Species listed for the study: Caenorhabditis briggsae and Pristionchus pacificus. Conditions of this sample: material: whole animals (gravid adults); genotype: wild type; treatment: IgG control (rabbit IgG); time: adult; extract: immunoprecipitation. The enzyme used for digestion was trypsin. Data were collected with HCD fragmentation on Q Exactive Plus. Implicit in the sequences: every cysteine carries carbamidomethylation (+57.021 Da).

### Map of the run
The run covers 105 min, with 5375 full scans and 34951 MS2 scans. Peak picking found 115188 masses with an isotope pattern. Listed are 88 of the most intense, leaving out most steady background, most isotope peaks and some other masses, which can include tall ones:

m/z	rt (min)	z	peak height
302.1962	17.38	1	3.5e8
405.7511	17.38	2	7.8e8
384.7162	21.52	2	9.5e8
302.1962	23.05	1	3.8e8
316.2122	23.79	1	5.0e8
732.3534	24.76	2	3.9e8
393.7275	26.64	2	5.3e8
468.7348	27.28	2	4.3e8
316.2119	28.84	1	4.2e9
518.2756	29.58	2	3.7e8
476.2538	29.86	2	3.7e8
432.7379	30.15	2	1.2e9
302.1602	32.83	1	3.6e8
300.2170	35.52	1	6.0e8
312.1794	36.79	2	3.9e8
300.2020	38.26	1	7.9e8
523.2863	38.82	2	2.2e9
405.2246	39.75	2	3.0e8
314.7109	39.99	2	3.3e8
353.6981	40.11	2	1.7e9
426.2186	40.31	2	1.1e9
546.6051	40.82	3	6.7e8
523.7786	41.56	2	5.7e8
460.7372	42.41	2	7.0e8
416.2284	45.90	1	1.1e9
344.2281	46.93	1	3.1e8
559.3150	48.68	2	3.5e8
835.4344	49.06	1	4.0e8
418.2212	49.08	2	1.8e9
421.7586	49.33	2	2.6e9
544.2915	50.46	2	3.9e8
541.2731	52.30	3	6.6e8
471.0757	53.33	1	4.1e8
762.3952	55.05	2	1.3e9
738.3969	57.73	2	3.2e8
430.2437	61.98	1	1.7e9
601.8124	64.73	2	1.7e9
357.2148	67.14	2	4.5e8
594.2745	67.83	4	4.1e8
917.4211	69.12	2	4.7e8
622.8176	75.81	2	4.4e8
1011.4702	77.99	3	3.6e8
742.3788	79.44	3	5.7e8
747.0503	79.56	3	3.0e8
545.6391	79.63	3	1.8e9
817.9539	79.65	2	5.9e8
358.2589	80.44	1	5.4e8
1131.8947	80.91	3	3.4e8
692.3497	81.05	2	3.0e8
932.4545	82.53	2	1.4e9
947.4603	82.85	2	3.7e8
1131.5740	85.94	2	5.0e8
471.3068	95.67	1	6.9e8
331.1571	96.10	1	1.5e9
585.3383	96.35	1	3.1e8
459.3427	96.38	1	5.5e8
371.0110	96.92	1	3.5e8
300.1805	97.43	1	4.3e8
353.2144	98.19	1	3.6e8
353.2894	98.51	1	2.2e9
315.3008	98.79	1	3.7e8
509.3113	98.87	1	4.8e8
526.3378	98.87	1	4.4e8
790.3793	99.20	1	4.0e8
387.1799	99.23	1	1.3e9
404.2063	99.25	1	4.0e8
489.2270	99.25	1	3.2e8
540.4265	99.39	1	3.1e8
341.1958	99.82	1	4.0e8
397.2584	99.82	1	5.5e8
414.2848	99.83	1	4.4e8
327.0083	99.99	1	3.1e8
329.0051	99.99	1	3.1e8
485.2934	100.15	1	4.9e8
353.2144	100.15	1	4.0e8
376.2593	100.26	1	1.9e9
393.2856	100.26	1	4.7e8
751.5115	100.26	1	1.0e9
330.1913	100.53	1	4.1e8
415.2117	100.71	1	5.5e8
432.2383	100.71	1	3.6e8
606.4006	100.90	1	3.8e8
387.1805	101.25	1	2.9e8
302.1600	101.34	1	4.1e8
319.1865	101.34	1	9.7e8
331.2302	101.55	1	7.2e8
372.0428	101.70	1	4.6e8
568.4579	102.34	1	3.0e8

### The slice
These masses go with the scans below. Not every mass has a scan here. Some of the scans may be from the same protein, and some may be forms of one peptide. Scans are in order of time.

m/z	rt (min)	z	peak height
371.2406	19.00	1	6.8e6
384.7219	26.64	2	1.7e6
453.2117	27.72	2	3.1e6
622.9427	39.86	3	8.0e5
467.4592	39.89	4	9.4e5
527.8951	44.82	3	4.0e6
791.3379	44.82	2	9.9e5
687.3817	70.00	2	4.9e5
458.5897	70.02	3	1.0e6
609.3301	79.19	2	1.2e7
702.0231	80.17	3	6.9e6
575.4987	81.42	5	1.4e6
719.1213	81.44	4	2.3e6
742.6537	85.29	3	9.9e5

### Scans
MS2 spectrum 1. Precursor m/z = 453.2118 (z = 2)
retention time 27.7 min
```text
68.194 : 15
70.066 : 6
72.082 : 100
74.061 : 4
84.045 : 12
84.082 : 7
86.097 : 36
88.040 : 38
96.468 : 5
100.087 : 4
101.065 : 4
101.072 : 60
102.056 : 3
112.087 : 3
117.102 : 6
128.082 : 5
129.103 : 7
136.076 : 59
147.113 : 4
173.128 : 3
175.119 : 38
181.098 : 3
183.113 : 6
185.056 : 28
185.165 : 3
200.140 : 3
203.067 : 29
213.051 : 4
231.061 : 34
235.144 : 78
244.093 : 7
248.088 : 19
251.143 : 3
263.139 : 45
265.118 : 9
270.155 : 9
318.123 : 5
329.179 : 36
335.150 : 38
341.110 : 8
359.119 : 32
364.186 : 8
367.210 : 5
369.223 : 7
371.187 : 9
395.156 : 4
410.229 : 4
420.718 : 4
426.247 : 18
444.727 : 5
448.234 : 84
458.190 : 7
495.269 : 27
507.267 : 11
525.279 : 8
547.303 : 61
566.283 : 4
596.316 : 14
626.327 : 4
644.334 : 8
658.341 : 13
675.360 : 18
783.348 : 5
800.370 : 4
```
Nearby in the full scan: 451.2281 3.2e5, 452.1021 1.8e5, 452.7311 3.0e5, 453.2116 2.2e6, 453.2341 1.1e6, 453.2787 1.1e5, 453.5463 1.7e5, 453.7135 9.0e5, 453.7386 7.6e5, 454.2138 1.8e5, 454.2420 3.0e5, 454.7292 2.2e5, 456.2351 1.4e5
Identified fragments:
- y1, 175.119
- y2, 335.150
- y3, 448.234
- y4, 547.303
- y5, 675.360
- b2, 231.061
- b3, 359.119
- b4, 458.190
- y2-17, 318.123
- y5-17, 658.341
- b2-18, 213.051
- b3-18, 341.110
- a1, 88.040
- a2, 203.067
- int DQ, 244.093
- Imm-V, 72.082
- Imm-Q-17, 84.045
- Imm-L/I, 86.097
- Imm-Q, 101.072
- Imm-R-17, 112.087
Assignment: DDQVICR (0.98)
From: Uncharacterized protein (WBGene00104946, A0A8R1YFW3, Pristionchus pacificus)

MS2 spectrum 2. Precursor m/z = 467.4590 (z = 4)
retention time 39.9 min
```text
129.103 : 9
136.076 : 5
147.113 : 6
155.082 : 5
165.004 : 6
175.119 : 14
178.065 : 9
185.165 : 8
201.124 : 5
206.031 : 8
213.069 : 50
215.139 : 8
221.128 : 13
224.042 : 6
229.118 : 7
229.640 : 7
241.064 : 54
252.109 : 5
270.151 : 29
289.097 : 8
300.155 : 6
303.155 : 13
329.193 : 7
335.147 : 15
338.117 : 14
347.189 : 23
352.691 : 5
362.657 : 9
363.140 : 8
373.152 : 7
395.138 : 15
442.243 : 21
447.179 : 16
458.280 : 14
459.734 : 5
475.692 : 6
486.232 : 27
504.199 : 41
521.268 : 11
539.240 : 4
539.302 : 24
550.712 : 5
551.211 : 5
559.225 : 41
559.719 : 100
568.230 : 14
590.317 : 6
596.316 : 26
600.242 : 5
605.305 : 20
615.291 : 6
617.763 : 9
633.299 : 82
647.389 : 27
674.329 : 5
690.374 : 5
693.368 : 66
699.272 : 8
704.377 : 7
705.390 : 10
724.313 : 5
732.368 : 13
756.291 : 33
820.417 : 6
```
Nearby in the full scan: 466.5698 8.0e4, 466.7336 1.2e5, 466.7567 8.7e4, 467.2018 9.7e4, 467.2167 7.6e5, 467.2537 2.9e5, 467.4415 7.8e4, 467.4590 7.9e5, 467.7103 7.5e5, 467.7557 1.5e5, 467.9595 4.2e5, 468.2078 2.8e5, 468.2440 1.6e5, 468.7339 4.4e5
Identified fragments:
- y1, 175.119
- y2, 335.147
- y4, 539.240
- y5, 699.272
- y6, 756.291
- y7^2, 447.179
- y8^2, 475.692
- y9^2, 504.199
- y10^2, 568.230
- y11^2, 617.763
- b4, 486.232
- b5, 633.299
- b6, 732.368
- y10-17^2, 559.719
- b5-18, 615.291
- a5, 605.305
- a6, 704.377
- int GGH, 252.109
Assignment: EREAFVQGGHGCGFCR (0.99)
From: Uncharacterized protein (WBGene00104946, A0A8R1YFW3, Pristionchus pacificus)

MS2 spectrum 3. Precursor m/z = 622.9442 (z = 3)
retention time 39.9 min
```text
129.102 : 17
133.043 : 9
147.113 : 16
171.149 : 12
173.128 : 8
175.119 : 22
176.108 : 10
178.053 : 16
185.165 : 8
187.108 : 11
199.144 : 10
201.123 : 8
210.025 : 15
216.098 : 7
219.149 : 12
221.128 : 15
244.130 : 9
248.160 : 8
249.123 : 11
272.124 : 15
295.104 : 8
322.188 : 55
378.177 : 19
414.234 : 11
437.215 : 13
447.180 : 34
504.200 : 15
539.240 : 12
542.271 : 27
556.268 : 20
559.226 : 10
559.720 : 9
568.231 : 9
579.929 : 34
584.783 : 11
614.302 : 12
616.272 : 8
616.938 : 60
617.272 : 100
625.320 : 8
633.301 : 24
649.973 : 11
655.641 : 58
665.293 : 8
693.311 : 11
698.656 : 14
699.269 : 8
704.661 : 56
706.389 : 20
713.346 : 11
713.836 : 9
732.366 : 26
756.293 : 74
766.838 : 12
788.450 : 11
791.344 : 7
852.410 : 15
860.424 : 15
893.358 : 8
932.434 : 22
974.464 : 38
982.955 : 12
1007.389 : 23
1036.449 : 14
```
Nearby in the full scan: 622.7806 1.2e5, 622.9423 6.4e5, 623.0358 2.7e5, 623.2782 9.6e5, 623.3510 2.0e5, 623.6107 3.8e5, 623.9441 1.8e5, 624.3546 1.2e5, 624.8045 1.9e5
Same neutral mass as scan 2, at another charge and at about the same time. Recurring here: that scan's b6, y1, y4, y5, y6, y7^2, y9^2 and y10^2.
Identified fragments:
- y1, 175.119
- y4, 539.240
- y5, 699.269
- y6, 756.293
- y7, 893.358
- y7^2, 447.180
- y9, 1007.389
- y9^2, 504.200
- y10^2, 568.231
- y14^2, 791.344
- y15^3, 579.929
- b5, 633.301
- b6, 732.366
- b7, 860.424
- b9, 974.464
- b10^2, 556.268
- b11^2, 584.783
- b13^2, 693.311
- b14^2, 766.838
- y10-17^2, 559.720
- b5-17, 616.272
- precursor-18^3, 616.938
- precursor-17^3, 617.272
- Imm-C(cam), 133.043
Assignment: EREAFVQGGHGCGFCR (0.99)
From: Uncharacterized protein (WBGene00104946, A0A8R1YFW3, Pristionchus pacificus)

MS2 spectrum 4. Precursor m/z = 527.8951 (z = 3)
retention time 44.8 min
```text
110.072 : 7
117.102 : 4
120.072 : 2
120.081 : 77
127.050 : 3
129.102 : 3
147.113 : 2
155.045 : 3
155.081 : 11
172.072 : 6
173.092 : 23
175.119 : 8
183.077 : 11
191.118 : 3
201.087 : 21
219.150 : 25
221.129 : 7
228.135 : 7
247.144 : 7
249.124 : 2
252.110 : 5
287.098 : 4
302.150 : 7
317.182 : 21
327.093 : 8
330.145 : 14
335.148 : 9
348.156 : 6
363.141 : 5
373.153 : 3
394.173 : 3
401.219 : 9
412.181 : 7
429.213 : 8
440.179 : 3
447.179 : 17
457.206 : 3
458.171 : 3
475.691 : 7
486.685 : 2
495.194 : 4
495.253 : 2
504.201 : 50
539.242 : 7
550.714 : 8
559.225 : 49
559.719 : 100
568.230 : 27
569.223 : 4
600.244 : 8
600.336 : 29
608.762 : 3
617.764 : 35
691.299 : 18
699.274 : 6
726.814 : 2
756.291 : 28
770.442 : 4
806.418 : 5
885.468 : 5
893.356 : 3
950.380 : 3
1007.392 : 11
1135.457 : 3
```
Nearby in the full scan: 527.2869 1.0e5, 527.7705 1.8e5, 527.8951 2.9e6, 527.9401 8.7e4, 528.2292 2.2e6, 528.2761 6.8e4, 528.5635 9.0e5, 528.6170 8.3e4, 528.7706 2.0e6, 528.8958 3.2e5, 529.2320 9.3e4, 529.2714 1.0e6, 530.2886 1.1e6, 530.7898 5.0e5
Relative to scan 2, this peptide measures about 285.14 Da lighter. Recurring here: scan 2's y4, y5, y6, y7^2, y8^2, y9^2, y10^2 and y11^2. Moved by the same mass: scan 2's b4 to 201.087 (b2 here), b5 to 348.156 (b3 here).
Identified fragments:
- y1, 175.119
- y2, 335.148
- y4, 539.242
- y5, 699.274
- y6, 756.291
- y7, 893.356
- y7^2, 447.179
- y8, 950.380
- y8^2, 475.691
- y9, 1007.392
- y9^2, 504.201
- y10, 1135.457
- y10^2, 568.230
- y11^2, 617.764
- y11^3, 412.181
- y12^2, 691.299
- y13^2, 726.814
- b2, 201.087
- b3, 348.156
- y10-17^2, 559.719
- b2-18, 183.077
- b3-18, 330.145
- b4-18, 429.213
- a2, 173.092
- int FV-28, 219.150
- int VQ, 228.135
- int FV, 247.144
- int GGH, 252.110
- Imm-H, 110.072
- Imm-F, 120.081
Assignment: EAFVQGGHGCGFCR (0.99)
From: Uncharacterized protein (WBGene00104946, A0A8R1YFW3, Pristionchus pacificus)

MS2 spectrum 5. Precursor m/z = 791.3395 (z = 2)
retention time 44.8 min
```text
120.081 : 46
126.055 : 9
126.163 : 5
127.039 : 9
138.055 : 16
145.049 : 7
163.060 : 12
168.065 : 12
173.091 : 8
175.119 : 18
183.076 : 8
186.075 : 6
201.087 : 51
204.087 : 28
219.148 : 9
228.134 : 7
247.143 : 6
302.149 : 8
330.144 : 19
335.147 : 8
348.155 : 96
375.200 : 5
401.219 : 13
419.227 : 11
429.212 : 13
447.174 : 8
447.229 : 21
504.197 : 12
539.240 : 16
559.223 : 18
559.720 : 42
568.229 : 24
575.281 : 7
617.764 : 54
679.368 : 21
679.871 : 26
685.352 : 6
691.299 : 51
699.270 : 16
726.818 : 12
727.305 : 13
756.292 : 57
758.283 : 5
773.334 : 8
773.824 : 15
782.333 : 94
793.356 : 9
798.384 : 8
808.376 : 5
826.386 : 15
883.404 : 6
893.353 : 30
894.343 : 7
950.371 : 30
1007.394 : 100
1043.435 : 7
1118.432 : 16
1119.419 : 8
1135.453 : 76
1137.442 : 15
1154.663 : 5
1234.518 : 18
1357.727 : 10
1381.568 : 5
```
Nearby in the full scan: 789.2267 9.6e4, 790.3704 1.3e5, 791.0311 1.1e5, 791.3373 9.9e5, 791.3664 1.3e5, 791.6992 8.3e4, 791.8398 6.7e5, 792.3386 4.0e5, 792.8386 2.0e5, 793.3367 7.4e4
Same neutral mass as scan 4, in a different charge state and at about the same time. Shared peaks include scan 4's y8, y9, y9^2, y10, y10^2, y11^2, y12^2 and y13^2.
Identified fragments:
- y1, 175.119
- y2, 335.147
- y4, 539.240
- y5, 699.270
- y6, 756.292
- y7, 893.353
- y7^2, 447.174
- y8, 950.371
- y9, 1007.394
- y9^2, 504.197
- y10, 1135.453
- y10^2, 568.229
- y11, 1234.518
- y11^2, 617.764
- y12^2, 691.299
- y13^2, 726.818
- b2, 201.087
- b3, 348.155
- b4, 447.229
- b5, 575.281
- b8, 826.386
- b9, 883.404
- b10, 1043.435
- y10-17, 1118.432
- y10-17^2, 559.720
- b2-18, 183.076
- b3-18, 330.144
- b4-18, 429.212
- b8-18, 808.376
- a2, 173.091
- a4, 419.227
- a8, 798.384
- precursor-18^2, 782.333
- int FV-28, 219.148
- int VQ, 228.134
- int FV, 247.143
- int FVQ, 375.200
- Imm-F, 120.081
Assignment: EAFVQGGHGCGFCR (0.99)
From: Uncharacterized protein (WBGene00104946, A0A8R1YFW3, Pristionchus pacificus)

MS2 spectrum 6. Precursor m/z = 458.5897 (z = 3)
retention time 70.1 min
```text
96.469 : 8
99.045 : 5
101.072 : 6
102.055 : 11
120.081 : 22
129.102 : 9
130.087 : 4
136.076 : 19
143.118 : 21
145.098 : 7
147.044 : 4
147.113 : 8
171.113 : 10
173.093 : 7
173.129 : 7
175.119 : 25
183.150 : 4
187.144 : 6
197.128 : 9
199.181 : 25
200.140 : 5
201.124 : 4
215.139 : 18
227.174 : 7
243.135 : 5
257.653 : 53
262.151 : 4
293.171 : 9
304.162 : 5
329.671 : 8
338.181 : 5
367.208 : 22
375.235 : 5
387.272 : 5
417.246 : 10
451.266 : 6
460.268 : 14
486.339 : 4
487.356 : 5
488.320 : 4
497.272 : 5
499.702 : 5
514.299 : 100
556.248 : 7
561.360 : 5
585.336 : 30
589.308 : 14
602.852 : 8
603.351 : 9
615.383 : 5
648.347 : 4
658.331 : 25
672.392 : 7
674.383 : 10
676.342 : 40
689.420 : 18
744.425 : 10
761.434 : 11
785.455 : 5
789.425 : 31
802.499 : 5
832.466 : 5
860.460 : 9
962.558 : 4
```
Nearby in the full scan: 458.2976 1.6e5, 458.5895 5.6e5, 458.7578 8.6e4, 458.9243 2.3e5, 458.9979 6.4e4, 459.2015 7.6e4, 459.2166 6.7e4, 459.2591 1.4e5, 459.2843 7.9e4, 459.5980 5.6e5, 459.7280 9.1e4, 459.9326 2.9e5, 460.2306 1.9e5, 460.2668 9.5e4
Identified fragments:
- y1, 175.119
- y2, 304.162
- y3, 417.246
- y4, 514.299
- y4^2, 257.653
- y5, 585.336
- y5^2, 293.171
- y7, 785.455
- b4, 460.268
- b5, 589.308
- b6, 676.342
- b7, 789.425
- b8, 860.460
- y4-17, 497.272
- b6-18, 658.331
- b6-18^2, 329.671
- a6, 648.347
- a7, 761.434
- a8, 832.466
- int SL-28, 173.129
- int SL, 201.124
- int IE-28, 215.139
- int IE, 243.135
- Imm-E, 102.055
- Imm-F, 120.081
Assignment: RFGVESLAPIER (0.99)
From: Uncharacterized protein (WBGene00104946, A0A8R1YFW3, Pristionchus pacificus)

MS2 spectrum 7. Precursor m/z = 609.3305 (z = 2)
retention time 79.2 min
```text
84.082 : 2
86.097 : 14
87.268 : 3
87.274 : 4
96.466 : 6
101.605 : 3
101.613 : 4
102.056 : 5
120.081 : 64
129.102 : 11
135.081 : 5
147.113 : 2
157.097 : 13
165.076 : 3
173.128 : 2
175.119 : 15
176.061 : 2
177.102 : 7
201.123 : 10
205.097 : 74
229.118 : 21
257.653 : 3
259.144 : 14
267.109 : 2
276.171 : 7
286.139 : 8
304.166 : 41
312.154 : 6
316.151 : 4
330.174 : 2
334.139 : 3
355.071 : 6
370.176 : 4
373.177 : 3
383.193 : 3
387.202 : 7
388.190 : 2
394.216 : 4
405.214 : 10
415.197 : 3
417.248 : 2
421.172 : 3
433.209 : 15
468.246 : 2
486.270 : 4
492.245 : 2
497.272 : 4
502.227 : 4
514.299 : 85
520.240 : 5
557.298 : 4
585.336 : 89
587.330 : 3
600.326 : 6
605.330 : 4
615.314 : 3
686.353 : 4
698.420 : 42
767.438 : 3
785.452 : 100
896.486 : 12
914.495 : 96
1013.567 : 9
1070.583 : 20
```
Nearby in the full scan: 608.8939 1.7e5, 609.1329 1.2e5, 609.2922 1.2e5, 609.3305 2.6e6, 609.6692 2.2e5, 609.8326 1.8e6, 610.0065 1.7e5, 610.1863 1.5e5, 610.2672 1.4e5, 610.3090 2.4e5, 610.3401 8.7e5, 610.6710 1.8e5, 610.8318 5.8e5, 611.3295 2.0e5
Against scan 6, the neutral mass is about 156.10 Da lighter. Recurring here: that scan's y1, y3, y4, y5 and y7. Moved by the same mass: that scan's b4 to 304.166 (b3 here), b5 to 433.209 (b4 here), b6 to 520.240 (b5 here).
Identified fragments:
- y1, 175.119
- y3, 417.248
- y4, 514.299
- y5, 585.336
- y6, 698.420
- y7, 785.452
- y9, 1013.567
- y10, 1070.583
- b2, 205.097
- b3, 304.166
- b4, 433.209
- b5, 520.240
- b9, 914.495
- y4-17, 497.272
- y7-18, 767.438
- b4-18, 415.197
- b5-18, 502.227
- b6-18, 615.314
- b7-18, 686.353
- b9-18, 896.486
- a2, 177.102
- a3, 276.171
- a4, 405.214
- a5, 492.245
- precursor-18^2, 600.326
- int GV-28, 129.102
- int GV, 157.097
- int SL-28, 173.128
- int SL, 201.123
- int VE, 229.118
- int GVE, 286.139
- int VES, 316.151
- Imm-L/I, 86.097
- Imm-E, 102.056
- Imm-F, 120.081
Assignment: FGVESLAPIER (0.99)
From: Uncharacterized protein (WBGene00104946, A0A8R1YFW3, Pristionchus pacificus)

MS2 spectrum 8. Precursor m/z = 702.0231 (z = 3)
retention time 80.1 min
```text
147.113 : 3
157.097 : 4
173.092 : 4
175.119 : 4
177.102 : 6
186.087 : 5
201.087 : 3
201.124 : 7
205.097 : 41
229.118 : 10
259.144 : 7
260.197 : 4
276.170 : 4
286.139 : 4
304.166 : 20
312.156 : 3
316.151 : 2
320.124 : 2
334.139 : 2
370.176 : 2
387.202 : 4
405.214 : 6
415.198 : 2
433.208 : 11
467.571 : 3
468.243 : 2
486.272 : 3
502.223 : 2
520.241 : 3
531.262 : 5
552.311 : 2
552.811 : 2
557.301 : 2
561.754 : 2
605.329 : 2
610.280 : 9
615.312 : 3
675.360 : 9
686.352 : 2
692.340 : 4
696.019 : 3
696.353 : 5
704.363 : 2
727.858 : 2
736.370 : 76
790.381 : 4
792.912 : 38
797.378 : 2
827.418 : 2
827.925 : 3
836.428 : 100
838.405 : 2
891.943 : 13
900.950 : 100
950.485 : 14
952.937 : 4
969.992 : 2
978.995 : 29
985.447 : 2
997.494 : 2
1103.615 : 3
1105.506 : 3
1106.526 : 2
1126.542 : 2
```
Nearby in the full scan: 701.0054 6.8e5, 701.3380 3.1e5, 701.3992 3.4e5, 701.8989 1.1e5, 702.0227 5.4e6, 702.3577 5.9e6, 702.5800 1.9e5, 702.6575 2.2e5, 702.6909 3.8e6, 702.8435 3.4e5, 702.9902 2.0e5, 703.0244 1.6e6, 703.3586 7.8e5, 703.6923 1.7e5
Relative to scan 7, this peptide measures about 886.40 Da heavier. Shared peaks include that scan's b2, b3, b4, b5 and y1.
Identified fragments:
- y1, 175.119
- y5, 675.360
- y6, 790.381
- y8^2, 531.262
- y12^2, 736.370
- y13^2, 792.912
- y14^2, 836.428
- y15^2, 900.950
- y16^2, 950.485
- y17^2, 978.995
- b2, 205.097
- b3, 304.166
- b4, 433.208
- b5, 520.241
- b7, 704.363
- y11-17^2, 692.340
- y12-17^2, 727.858
- y14-18^2, 827.418
- y15-18^2, 891.943
- y17-18^2, 969.992
- b4-18, 415.198
- b6-18, 615.312
- b7-18, 686.352
- a2, 177.102
- a3, 276.170
- a4, 405.214
- precursor-18^3, 696.019
- precursor-17^3, 696.353
- int GV, 157.097
- int SL, 201.124
- int VE, 229.118
- int GVE, 286.139
- int VES, 316.151
- y14-18^2 13C, 827.925
Assignment: FGVESLAPIERDDQVICR (0.99)
From: Uncharacterized protein (WBGene00104946, A0A8R1YFW3, Pristionchus pacificus)

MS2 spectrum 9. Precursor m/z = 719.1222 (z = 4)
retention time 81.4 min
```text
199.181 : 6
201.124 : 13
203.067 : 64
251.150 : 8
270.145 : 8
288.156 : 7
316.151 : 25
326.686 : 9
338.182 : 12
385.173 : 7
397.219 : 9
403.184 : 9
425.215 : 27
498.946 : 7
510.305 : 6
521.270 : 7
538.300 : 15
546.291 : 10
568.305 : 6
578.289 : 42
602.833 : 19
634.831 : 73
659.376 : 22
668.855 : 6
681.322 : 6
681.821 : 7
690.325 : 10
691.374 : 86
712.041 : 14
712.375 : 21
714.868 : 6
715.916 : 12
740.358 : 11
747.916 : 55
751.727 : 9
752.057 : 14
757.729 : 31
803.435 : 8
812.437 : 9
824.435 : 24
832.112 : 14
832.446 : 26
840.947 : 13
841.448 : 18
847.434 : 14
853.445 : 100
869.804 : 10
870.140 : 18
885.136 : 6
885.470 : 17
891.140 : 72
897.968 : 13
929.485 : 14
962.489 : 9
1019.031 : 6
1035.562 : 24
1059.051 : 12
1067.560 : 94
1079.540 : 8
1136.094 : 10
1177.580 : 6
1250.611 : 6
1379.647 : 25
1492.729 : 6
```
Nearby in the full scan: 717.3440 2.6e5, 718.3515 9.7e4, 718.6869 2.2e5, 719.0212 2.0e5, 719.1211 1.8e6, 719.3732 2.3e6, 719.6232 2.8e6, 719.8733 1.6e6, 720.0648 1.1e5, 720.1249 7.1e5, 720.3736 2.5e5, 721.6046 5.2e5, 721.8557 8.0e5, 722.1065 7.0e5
Identified fragments:
- y5^2, 326.686
- y8^2, 521.270
- y9^2, 578.289
- y10^2, 634.831
- y11^2, 691.374
- y12^2, 747.916
- y12^3, 498.946
- y13^2, 812.437
- y14^2, 840.947
- y15^2, 897.968
- y16^2, 962.489
- y17^2, 1019.031
- y18^2, 1067.560
- y18^3, 712.041
- y19^2, 1136.094
- y19^3, 757.729
- y21^3, 824.435
- y22^3, 853.445
- y23^3, 891.140
- y24^3, 929.485
- b2, 203.067
- b3, 316.151
- b4, 403.184
- b7, 740.358
- b10, 1079.540
- b12, 1250.611
- b13, 1379.647
- b13^2, 690.325
- b14, 1492.729
- y9-64^2, 546.291
- y10-64^2, 602.833
- y11-64^2, 659.376
- y12-64^2, 715.916
- y13-18^2, 803.435
- y18-64^2, 1035.562
- y18-17^2, 1059.051
- b4-18, 385.173
- b13-18^2, 681.322
- b13-17^2, 681.821
- a3, 288.156
- precursor-17^4, 714.868
- int LS, 201.124
- int IH, 251.150
- int SIH, 338.182
- int SSIH, 425.215
- y18^3 13C, 712.375
- y14^2 13C, 841.448
Assignment: SDLSSIHPLENGEILLNLM(ox)EHRPSR (0.99)
From: Uncharacterized protein (WBGene00104946, A0A8R1YFW3, Pristionchus pacificus)

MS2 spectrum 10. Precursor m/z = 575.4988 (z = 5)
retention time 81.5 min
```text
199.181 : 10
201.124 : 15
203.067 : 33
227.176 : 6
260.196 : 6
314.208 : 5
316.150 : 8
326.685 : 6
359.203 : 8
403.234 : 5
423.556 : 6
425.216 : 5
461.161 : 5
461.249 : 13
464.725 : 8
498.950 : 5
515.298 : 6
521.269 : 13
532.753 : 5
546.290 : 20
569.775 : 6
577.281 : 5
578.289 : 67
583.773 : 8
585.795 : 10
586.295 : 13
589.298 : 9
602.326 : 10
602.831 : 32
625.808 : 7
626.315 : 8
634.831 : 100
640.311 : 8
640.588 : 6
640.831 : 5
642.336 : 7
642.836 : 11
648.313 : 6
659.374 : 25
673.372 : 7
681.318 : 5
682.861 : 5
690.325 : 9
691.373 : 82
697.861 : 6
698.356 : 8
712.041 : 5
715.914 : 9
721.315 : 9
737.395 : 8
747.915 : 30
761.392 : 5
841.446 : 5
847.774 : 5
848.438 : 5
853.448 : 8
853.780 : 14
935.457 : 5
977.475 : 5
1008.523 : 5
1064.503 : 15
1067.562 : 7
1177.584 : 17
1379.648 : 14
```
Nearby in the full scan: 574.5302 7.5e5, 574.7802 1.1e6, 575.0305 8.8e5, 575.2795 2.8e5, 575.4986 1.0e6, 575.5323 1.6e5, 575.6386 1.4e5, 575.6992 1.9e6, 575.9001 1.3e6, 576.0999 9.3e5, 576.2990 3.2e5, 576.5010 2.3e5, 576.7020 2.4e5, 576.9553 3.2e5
Same neutral mass as scan 9, in a different charge state and at about the same time. Recurring here: scan 9's y9^2, y10^2, y11^2, y12^2, y12^3, y18^2, y18^3 and y22^3.
Identified fragments:
- y3, 359.203
- y5^2, 326.685
- y7^2, 464.725
- y8^2, 521.269
- y9^2, 578.289
- y10^2, 634.831
- y10^3, 423.556
- y11^2, 691.373
- y11^3, 461.249
- y12^2, 747.915
- y12^3, 498.950
- y18^2, 1067.562
- y18^3, 712.041
- y22^3, 853.448
- b2, 203.067
- b3, 316.150
- b12^2, 625.808
- b13, 1379.648
- b13^2, 690.325
- y9-64^2, 546.290
- y9-17^2, 569.775
- y10-64^2, 602.831
- y10-17^2, 626.315
- y11-64^2, 659.374
- y11-17^2, 682.861
- y12-64^2, 715.914
- b13-18^2, 681.318
- int IL-28, 199.181
- int LS, 201.124
- int IL, 227.176
- int SSIH, 425.216
- y22^3 13C, 853.780
Assignment: SDLSSIHPLENGEILLNLM(ox)EHRPSR (0.99)
From: Uncharacterized protein (WBGene00104946, A0A8R1YFW3, Pristionchus pacificus)

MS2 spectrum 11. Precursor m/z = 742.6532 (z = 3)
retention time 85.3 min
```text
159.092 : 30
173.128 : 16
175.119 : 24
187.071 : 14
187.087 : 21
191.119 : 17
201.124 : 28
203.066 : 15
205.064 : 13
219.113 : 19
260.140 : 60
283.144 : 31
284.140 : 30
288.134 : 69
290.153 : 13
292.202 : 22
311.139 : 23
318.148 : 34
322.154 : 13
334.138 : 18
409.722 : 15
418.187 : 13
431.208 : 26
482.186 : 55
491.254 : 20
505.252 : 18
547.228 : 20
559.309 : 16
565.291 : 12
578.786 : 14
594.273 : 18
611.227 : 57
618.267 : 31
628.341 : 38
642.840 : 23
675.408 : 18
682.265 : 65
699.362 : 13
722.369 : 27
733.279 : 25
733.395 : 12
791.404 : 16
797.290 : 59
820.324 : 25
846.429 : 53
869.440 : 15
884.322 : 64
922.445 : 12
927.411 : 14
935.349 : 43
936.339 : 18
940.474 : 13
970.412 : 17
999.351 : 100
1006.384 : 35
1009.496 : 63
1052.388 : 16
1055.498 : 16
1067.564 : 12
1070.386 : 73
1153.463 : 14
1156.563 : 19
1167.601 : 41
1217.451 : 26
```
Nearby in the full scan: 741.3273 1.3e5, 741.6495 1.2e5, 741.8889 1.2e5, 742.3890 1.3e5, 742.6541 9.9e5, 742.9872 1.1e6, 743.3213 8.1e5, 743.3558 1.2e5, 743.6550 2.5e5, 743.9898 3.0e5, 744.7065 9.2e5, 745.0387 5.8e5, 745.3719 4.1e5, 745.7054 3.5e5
Identified fragments:
- y1, 175.119
- y2, 322.154
- y3, 482.186
- y4, 611.227
- y5, 682.265
- y6, 797.290
- y7, 884.322
- y8, 999.351
- y9, 1070.386
- y10, 1217.451
- b2, 288.134
- b5, 699.362
- b6, 846.429
- b7, 1009.496
- b7^2, 505.252
- b8, 1156.563
- b8^2, 578.786
- y3-64, 418.187
- y4-64, 547.228
- y5-64, 618.267
- y7-64, 820.324
- y8-64, 935.349
- y9-64, 1006.384
- y9-18, 1052.388
- y10-64, 1153.463
- a2, 260.140
- int AD, 187.071
- int FA-28, 191.119
- int DS, 203.066
- int FA, 219.113
- int FY-28, 283.144
- int PW, 284.140
- int FY, 311.139
- int FAD, 334.138
- int PWF, 431.208
- int PWFY, 594.273
- Imm-W, 159.092
Assignment: TWKPWFYFADSDAECM(ox)R (0.99)
From: Uncharacterized protein (WBGene00104946, A0A8R1YFW3, Pristionchus pacificus)

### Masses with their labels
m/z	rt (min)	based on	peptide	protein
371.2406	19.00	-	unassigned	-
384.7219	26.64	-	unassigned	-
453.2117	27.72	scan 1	DDQVICR	Uncharacterized protein (A0A8R1YFW3)
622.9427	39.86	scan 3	EREAFVQGGHGCGFCR	Uncharacterized protein (A0A8R1YFW3)
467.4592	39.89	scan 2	EREAFVQGGHGCGFCR	Uncharacterized protein (A0A8R1YFW3)
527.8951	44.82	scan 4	EAFVQGGHGCGFCR	Uncharacterized protein (A0A8R1YFW3)
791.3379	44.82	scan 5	EAFVQGGHGCGFCR	Uncharacterized protein (A0A8R1YFW3)
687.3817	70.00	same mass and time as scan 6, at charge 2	RFGVESLAPIER	Uncharacterized protein (A0A8R1YFW3)
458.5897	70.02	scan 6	RFGVESLAPIER	Uncharacterized protein (A0A8R1YFW3)
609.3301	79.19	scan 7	FGVESLAPIER	Uncharacterized protein (A0A8R1YFW3)
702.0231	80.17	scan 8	FGVESLAPIERDDQVICR	Uncharacterized protein (A0A8R1YFW3)
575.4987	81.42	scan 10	SDLSSIHPLENGEILLNLM(ox)EHRPSR	Uncharacterized protein (A0A8R1YFW3)
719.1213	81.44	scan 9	SDLSSIHPLENGEILLNLM(ox)EHRPSR	Uncharacterized protein (A0A8R1YFW3)
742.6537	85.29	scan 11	TWKPWFYFADSDAECM(ox)R	Uncharacterized protein (A0A8R1YFW3)

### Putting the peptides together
- Scans 1, 2, 3, 4, 5, 6, 7, 8, 9, 10 and 11: 8 peptides of Uncharacterized protein (WBGene00104946, A0A8R1YFW3, Pristionchus pacificus). These scans cover residues 91-106 and 180-240 of its 3682 residues.